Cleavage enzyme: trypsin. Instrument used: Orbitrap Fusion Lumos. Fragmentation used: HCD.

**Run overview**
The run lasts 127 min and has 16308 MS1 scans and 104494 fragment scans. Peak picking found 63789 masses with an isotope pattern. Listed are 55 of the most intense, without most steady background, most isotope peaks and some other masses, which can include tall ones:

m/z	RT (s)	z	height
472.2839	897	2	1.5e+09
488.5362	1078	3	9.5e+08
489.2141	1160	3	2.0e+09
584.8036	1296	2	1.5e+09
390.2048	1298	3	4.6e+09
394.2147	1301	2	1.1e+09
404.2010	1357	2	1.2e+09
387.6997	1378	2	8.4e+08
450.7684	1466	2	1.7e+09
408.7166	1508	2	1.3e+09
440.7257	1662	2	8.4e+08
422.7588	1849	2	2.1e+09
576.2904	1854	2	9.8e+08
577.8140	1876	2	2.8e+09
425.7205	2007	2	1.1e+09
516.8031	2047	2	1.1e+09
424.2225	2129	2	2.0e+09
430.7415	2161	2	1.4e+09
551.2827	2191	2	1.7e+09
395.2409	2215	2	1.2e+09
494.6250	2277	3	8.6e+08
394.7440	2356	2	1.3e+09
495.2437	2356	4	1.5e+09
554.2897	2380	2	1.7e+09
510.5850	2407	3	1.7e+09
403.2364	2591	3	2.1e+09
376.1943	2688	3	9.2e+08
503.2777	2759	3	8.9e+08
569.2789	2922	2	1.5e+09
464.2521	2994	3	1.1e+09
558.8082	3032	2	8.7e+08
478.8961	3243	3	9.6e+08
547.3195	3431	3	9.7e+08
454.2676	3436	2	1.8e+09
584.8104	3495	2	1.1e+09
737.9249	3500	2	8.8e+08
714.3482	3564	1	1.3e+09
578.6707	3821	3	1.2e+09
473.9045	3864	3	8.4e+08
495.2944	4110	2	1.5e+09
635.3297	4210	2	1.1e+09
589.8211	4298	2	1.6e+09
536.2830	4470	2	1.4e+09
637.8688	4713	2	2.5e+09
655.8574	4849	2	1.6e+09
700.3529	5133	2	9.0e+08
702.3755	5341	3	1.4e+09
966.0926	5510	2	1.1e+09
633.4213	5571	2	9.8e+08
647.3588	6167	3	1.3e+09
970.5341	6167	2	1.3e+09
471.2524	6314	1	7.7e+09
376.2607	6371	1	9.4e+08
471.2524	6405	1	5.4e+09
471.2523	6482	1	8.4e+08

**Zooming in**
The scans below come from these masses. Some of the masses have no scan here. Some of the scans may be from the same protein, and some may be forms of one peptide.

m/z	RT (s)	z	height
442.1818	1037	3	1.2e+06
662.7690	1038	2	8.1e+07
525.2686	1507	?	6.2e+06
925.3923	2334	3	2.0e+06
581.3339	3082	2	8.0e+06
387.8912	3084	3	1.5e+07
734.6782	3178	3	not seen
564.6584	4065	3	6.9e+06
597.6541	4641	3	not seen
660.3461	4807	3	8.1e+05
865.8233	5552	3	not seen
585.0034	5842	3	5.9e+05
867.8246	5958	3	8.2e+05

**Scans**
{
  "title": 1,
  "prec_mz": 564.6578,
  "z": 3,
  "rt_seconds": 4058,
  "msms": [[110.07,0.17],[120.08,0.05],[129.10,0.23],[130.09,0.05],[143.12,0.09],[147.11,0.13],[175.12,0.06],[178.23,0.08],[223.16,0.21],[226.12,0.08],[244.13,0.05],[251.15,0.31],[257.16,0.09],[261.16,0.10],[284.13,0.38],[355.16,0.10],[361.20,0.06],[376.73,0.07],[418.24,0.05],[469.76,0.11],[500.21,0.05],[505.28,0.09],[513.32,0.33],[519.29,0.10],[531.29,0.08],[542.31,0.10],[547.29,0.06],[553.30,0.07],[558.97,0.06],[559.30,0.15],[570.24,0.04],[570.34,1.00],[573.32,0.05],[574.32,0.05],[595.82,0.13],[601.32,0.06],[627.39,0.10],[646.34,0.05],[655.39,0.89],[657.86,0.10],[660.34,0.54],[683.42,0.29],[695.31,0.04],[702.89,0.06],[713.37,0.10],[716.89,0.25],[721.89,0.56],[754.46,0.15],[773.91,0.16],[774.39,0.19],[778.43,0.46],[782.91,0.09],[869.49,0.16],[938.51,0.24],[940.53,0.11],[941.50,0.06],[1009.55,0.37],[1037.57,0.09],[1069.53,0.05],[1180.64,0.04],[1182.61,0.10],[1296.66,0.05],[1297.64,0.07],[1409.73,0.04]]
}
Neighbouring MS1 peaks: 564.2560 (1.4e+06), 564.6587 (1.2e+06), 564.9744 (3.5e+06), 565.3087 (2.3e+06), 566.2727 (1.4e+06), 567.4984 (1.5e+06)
Interpretation: NRLSALPADALGPLQR
Estimated confidence: 99%
Peak labels: y1 175.12, y4^2 257.16, PAD internal 284.13, PADA internal 355.16, b7^2 376.73, b9^2 469.76, b10^2 505.28, y4 513.32, y10^2 519.29, b5 542.31, y5 570.34, a6 627.39, b6 655.39, y6 683.42, y7 754.46, y8 869.49, b9 938.51, y9 940.53, b10 1009.55

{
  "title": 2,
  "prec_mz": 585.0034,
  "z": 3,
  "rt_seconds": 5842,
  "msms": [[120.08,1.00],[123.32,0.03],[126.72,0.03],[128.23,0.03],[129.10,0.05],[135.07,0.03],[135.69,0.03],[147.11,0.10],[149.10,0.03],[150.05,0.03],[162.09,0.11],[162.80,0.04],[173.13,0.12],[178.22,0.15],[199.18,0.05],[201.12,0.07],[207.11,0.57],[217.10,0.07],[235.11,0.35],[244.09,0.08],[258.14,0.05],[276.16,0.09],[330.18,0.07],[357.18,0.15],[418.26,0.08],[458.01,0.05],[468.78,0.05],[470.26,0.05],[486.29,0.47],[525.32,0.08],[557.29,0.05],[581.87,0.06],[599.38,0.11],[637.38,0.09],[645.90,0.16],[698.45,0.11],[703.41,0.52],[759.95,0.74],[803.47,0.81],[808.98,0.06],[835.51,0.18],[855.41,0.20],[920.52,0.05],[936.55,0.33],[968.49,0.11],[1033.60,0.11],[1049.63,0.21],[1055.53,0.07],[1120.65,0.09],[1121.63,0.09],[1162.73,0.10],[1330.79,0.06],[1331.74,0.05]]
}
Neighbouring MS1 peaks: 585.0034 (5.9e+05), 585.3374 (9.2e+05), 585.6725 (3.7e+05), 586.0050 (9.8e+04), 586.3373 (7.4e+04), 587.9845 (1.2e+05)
Interpretation: FSLDQLITHVLPLEK
Estimated confidence: 99%
Peak labels: immonium F 120.08, y1-H2O 129.10, y1 147.11, SL-CO internal 173.13, SL internal 201.12, a2 207.11, b2-H2O 217.10, b2 235.11, DQ internal 244.09, y2-H2O 258.14, y2 276.16, b3-H2O 330.18, LDQ internal 357.18, y7^2 418.26, y8^2 468.78, LDQL internal 470.26, y4 486.29, y9^2 525.32, y10^2 581.87, y5 599.38, y11-NH3^2 637.38, y11^2 645.90, y6 698.45, y12^2 703.41, y13^2 759.95, y14^2 803.47, y7 835.51, y8 936.55, y9 1049.63, y10 1162.73

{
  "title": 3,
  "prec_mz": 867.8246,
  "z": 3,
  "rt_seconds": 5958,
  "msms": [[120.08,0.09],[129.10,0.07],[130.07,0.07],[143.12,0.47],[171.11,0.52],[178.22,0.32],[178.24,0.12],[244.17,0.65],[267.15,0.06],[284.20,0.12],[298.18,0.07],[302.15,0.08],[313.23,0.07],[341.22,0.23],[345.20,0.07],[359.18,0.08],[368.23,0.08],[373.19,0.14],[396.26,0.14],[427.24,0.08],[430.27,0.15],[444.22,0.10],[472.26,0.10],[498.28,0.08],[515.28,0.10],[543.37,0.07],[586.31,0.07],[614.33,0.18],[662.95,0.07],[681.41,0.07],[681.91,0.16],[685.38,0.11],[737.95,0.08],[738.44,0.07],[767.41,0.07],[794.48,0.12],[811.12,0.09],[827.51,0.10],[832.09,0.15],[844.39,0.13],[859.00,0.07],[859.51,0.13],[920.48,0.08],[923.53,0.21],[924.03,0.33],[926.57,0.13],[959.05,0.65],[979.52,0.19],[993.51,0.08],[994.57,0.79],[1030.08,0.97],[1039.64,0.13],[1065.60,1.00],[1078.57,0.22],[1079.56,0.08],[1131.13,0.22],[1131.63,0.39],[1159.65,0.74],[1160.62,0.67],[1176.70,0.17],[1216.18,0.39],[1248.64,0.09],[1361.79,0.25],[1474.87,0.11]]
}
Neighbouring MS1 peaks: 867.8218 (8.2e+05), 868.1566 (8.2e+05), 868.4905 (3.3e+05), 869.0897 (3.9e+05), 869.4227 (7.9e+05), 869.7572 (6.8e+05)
Interpretation: AVLGMAAAAEELLGQHLVQGVISVPK
Estimated confidence: 99%
Peak labels: y1-H2O 129.10, a2 143.12, b2 171.11, y2 244.17, b3 284.20, b4 341.22, LGMA internal 373.19, y4 430.27, b5 472.26, b7 614.33, y13^2 681.41, b8 685.38, y14^2 737.95, y15^2 794.48, y24^3 811.12, y8 827.51, y16^2 859.00, y17^2 923.53, y17^2 13C 924.03, y9 926.57, y18^2 959.05, y19^2 994.57, y20^2 1030.08, y10 1039.64, y21^2 1065.60, y22^2 1131.13, y22^2 13C 1131.63, y23^2 1159.65, y11 1176.70, y24^2 1216.18, y13 1361.79, y14 1474.87

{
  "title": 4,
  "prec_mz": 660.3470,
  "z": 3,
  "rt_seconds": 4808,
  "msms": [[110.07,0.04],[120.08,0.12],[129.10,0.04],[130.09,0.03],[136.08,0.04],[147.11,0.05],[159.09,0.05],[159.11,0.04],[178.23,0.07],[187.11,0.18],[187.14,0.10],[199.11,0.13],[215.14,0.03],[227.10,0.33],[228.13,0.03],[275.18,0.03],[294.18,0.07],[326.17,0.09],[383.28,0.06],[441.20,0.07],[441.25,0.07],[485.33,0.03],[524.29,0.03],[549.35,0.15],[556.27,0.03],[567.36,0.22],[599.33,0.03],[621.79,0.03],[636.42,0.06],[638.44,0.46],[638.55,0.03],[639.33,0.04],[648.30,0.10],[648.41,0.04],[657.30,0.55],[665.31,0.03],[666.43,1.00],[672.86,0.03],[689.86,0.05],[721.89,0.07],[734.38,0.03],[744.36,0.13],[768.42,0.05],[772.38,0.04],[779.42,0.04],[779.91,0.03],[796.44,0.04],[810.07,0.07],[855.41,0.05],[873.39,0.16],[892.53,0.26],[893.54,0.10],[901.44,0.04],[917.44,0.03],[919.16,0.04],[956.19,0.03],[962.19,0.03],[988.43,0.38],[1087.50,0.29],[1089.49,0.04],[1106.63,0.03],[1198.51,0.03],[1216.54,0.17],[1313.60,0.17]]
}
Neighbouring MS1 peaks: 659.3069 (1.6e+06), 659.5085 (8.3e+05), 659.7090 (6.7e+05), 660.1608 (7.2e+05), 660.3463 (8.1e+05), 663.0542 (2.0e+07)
Interpretation: RILPSVPEVDESTDFFK
Estimated confidence: 99%
Peak labels: immonium F 120.08, y1-H2O 129.10, y1-NH3 130.09, y1 147.11, SV-CO internal 159.11, SV internal 187.11, PE-CO internal 199.11, PE internal 227.10, b5-H2O^2 275.18, y2 294.18, VPE internal 326.17, b3 383.28, PEVD internal 441.20, y3 441.25, b5-H2O 549.35, b5 567.36, a6 638.44, y11-H2O^2 648.30, b6-H2O 648.41, y11^2 657.30, b6 666.43, y6 744.36, y7 873.39, b8 892.53, y8 988.43, y9 1087.50, b10 1106.63, y10 1216.54, y11 1313.60

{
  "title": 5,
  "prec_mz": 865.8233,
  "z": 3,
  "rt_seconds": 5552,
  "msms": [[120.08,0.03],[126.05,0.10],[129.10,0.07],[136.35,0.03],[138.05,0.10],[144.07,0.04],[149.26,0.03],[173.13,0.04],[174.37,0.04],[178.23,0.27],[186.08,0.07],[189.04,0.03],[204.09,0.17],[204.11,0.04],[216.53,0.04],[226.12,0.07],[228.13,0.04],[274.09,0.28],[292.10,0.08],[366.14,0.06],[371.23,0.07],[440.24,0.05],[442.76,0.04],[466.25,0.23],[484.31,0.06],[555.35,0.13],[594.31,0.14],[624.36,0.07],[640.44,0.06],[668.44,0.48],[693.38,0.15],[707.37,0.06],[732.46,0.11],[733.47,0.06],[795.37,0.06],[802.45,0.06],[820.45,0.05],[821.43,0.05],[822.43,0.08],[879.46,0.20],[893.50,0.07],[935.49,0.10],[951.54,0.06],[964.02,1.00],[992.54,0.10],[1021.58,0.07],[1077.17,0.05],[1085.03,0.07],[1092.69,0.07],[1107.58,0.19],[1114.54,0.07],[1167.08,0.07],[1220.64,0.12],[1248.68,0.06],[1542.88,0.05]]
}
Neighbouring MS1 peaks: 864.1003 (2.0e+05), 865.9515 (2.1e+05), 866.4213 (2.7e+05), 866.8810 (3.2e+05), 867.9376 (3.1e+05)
Interpretation: KEILALPPTGPGSLLDLWVQPHGR isolated at M+1
Estimated confidence: 90%
Peak labels: QP internal 226.12, VQ internal 228.13, b3 371.23, y7^2 440.24, y4 466.25, b4 484.31, b5 555.35, y5 594.31, a6 640.44, b6 668.44, y6 693.38, y7 879.46, b18^2 951.54, y18^2 964.02, y8 992.54, y9 1107.58, y10 1220.64

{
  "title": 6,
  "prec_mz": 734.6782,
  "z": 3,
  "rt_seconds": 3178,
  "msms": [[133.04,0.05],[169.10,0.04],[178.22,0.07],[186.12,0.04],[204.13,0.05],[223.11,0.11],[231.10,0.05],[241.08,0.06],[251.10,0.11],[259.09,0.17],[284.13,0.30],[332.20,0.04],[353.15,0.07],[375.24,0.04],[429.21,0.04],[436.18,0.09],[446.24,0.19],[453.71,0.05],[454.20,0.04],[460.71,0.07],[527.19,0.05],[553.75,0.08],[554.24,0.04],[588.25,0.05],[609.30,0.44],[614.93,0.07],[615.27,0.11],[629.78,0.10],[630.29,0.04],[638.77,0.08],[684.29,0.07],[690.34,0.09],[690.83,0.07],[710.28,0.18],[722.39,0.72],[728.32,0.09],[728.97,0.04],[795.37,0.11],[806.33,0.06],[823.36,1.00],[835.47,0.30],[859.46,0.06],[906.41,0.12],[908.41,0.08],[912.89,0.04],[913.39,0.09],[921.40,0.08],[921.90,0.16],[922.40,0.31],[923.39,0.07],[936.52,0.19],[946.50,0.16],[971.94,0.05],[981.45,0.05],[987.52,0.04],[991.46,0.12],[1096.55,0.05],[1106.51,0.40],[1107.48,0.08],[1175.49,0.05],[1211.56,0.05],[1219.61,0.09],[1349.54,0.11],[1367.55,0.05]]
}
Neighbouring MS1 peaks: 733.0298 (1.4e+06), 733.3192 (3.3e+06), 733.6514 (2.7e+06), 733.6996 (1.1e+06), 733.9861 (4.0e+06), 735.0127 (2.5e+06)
Interpretation: NVEHDDIPADC[Carbamidomethyl]TIIYNQGK
Estimated confidence: 99%
Peak labels: immonium C(cam) 133.04, PA internal 169.10, a2 186.12, y2 204.13, PAD internal 284.13, y3 332.20, y4-NH3 429.21, y4 446.24, b8^2 460.71, y5 609.30, b12^2 684.29, y12^2 690.34, b6 710.28, y6 722.39, y14-H2O^2 795.37, b7-NH3 806.33, b7 823.36, y7 835.47, y8 936.52, b9 991.46, y9 1096.55, y10 1211.56, b12-H2O 1349.54, b12 1367.55

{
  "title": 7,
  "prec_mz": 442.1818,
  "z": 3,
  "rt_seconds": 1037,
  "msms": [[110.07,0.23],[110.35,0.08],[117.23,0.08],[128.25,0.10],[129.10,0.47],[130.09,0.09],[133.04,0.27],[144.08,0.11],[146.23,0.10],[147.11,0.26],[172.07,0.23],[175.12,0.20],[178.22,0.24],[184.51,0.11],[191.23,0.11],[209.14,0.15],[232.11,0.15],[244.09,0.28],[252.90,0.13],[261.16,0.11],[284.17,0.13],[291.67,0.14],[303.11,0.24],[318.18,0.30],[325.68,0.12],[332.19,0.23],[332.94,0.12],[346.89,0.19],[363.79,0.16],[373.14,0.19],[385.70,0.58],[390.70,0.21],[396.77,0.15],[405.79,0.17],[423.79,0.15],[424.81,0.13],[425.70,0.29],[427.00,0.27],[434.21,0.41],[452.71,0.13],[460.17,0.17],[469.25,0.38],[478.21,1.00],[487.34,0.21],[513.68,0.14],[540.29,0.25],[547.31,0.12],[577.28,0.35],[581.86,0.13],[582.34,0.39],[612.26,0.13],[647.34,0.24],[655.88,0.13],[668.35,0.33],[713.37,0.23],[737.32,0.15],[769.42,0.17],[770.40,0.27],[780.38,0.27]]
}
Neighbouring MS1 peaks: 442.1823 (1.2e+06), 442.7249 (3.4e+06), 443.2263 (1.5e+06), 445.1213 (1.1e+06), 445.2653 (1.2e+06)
Interpretation: NEESQC[Carbamidomethyl]VC[Carbamidomethyl]GNK
Estimated confidence: 99%
Peak labels: y1-H2O 129.10, y1-NH3 130.09, immonium C(cam) 133.04, y1 147.11, b2 244.09, y2 261.16, y3 318.18, b3 373.14, b4 460.17, y4 478.21, y5 577.28, y6 737.32
Probable second peptide in the scan: NGMLHGQK, charge 2, m/z 442.72; its peaks: b2 172.07, b3 303.11, y4 469.25, y5 582.34, y7 770.40

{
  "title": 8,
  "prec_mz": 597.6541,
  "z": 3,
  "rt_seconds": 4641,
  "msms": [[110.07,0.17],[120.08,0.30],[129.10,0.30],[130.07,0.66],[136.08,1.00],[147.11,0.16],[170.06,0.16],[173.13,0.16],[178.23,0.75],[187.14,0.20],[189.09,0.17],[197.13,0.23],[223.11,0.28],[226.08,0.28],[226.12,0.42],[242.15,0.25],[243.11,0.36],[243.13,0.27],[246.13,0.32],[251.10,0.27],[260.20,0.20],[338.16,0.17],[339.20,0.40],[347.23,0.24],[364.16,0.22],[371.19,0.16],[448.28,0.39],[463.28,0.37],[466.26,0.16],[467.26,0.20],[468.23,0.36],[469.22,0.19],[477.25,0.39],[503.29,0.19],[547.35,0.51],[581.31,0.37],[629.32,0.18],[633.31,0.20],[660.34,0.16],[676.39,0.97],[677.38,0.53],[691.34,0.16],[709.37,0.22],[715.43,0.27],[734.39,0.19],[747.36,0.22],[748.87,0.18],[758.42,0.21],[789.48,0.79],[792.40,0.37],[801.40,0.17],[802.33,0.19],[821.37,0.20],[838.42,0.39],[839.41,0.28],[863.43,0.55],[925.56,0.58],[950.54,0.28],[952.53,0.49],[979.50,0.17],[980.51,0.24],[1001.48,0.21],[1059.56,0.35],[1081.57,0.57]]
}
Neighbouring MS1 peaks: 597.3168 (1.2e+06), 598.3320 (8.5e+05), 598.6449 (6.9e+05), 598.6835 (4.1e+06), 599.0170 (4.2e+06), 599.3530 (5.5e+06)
Interpretation: NQPQIQEYLEVTSLK isolated at M+1
Estimated confidence: 99%
Peak labels: y1-H2O 129.10, immonium Y 136.08, y1 147.11, b2-NH3 226.08, b2 243.11, y2 260.20, PQI internal 339.20, y3 347.23, IQE internal 371.19, y4 448.28, QPQI internal 467.26, b4 468.23, y5 547.35, b5 581.31, y6 676.39, b6-H2O 691.34, b6 709.37, y7 789.48, b7-NH3 821.37, y8 952.53, b8 1001.48, y9 1081.57

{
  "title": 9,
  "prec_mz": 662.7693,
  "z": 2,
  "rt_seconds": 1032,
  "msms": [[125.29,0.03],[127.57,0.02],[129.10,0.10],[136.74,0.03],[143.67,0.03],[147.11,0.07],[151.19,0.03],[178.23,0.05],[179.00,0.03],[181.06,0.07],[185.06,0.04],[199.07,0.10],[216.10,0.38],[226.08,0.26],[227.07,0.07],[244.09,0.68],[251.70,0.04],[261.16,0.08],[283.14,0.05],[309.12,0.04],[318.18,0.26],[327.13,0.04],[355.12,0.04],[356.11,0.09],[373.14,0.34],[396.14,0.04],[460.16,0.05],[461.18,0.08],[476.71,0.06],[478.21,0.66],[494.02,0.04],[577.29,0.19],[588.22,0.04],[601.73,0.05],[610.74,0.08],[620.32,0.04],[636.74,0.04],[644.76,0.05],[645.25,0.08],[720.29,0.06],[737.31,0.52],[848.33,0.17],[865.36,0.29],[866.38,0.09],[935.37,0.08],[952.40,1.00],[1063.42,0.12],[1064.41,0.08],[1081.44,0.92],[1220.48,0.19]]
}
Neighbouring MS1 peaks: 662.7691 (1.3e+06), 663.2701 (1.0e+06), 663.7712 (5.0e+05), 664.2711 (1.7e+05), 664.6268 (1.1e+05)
Same neutral mass as scan 7, in a different charge state and at about the same time. Shared peaks include that scan's b3, b4, y1, y2, y3, y4, y5 and y6.
Interpretation: NEESQC[Carbamidomethyl]VC[Carbamidomethyl]GNK
Estimated confidence: 99%
Peak labels: y1-H2O 129.10, y1 147.11, a2 216.10, b2-H2O 226.08, b2-NH3 227.07, b2 244.09, y2 261.16, y3 318.18, b3-H2O 355.12, b3-NH3 356.11, b3 373.14, b4 460.16, y4-NH3 461.18, y8^2 476.71, y4 478.21, y5 577.29, b5 588.22, y6-NH3 720.29, y6 737.31, y7-NH3 848.33, y7 865.36, y8-NH3 935.37, y8 952.40, y9-H2O 1063.42, y9-NH3 1064.41, y9 1081.44

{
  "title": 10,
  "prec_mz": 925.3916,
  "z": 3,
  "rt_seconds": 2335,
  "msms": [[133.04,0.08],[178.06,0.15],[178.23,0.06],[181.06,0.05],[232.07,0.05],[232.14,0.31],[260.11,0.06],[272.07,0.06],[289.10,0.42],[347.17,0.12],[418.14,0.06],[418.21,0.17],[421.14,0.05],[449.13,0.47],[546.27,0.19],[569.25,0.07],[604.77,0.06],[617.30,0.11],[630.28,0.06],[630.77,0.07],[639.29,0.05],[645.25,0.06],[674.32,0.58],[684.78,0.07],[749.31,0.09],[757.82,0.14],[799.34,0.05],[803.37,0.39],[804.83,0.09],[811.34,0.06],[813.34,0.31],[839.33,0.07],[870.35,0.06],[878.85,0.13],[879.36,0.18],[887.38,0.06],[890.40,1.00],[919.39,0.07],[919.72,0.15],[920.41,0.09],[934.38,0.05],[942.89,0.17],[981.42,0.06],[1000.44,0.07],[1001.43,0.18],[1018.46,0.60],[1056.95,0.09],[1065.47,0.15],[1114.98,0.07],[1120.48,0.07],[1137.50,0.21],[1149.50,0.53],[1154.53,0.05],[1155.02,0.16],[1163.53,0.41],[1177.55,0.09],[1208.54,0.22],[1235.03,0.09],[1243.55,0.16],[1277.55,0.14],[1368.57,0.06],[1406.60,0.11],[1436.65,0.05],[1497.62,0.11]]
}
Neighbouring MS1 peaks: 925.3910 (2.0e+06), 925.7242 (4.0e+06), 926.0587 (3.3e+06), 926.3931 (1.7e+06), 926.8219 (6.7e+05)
Interpretation: C[Carbamidomethyl]QC[Carbamidomethyl]PVGHQGLAC[Carbamidomethyl]EQMQSEGAQADGR
Estimated confidence: 99%
Peak labels: a1 133.04, AC[Carbamidomethyl] internal 232.07, y2 232.14, QM internal 260.11, b2-NH3 272.07, b2 289.10, y3 347.17, C[Carbamidomethyl]EQ internal 418.14, y4 418.21, a3 421.14, b3 449.13, y5 546.27, b10^2 569.25, b11^2 604.77, y6 617.30, y12-H2O^2 630.28, y12-NH3^2 630.77, y12^2 639.29, b5 645.25, y7 674.32, b12^2 684.78, b13^2 749.31, y8 803.37, b14-NH3^2 804.83, a7 811.34, b14^2 813.34, b7 839.33, b15-NH3^2 870.35, b15^2 878.85, b15^2 13C 879.36, y9 890.40, prec-H2O^3 919.39, prec-NH3^3 919.72, b16-NH3^2 934.38, b16^2 942.89, y10-H2O 1000.44, y10-NH3 1001.43, y10 1018.46, y20-NH3^2 1056.95, y20^2 1065.47, b10-NH3 1120.48, b10 1137.50, y11 1149.50, y22-H2O^2 1154.53, y22-NH3^2 1155.02, y22^2 1163.53, b11 1208.54, y23-NH3^2 1235.03, y23^2 1243.55, y12 1277.55, b12 1368.57, y13 1406.60, b13 1497.62

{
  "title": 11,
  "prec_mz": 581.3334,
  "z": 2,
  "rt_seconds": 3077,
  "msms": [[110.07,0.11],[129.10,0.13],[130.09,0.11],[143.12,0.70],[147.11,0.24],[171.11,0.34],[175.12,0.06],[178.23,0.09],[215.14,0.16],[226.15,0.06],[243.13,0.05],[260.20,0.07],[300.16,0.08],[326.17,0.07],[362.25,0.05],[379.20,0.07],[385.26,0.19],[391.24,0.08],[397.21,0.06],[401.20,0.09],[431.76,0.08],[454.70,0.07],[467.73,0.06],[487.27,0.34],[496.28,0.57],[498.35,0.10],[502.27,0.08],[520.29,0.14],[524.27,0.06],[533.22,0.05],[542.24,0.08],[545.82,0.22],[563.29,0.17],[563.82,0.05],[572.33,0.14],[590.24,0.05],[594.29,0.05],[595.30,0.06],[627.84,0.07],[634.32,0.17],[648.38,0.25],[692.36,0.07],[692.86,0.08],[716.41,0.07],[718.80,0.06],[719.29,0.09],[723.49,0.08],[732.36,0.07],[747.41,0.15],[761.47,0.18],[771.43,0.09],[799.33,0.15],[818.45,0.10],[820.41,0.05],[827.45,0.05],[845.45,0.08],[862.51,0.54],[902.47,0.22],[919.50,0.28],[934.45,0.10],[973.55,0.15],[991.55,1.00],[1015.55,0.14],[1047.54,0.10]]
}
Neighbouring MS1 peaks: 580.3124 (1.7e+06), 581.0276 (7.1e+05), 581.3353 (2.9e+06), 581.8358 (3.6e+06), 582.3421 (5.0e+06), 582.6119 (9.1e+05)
Interpretation: AVETLKEMIK
Estimated confidence: 99%
Peak labels: y1-H2O 129.10, y1-NH3 130.09, a2 143.12, y1 147.11, b2 171.11, TL internal 215.14, y2 260.20, b3 300.16, y3 391.24, b4 401.20, y7^2 431.76, y8-H2O^2 487.27, y8^2 496.28, y4-H2O 502.27, y4 520.29, y9^2 545.82, prec-H2O^2 572.33, y5 648.38, y6 761.47, b7 771.43, y7 862.51, b8 902.47, y8-H2O 973.55, y8 991.55, b9 1015.55
Probable second peptide in the scan: EITALAPSTMK, charge 2, m/z 581.31; its peaks: b2 243.13, y5 563.29, y6 634.32, y7 747.41, y8 818.45, y9 919.50

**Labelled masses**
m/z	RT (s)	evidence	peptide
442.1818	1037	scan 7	NEESQC[Carbamidomethyl]VC[Carbamidomethyl]GNK
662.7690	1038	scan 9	NEESQC[Carbamidomethyl]VC[Carbamidomethyl]GNK
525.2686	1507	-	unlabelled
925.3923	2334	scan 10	C[Carbamidomethyl]QC[Carbamidomethyl]PVGHQGLAC[Carbamidomethyl]EQMQSEGAQADGR
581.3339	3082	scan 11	AVETLKEMIK
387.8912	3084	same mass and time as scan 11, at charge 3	AVETLKEMIK
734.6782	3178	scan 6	NVEHDDIPADC[Carbamidomethyl]TIIYNQGK
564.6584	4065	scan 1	NRLSALPADALGPLQR
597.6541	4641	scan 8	NQPQIQEYLEVTSLK isolated at M+1
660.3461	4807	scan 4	RILPSVPEVDESTDFFK
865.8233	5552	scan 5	KEILALPPTGPGSLLDLWVQPHGR isolated at M+1
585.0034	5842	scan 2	FSLDQLITHVLPLEK
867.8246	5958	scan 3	AVLGMAAAAEELLGQHLVQGVISVPK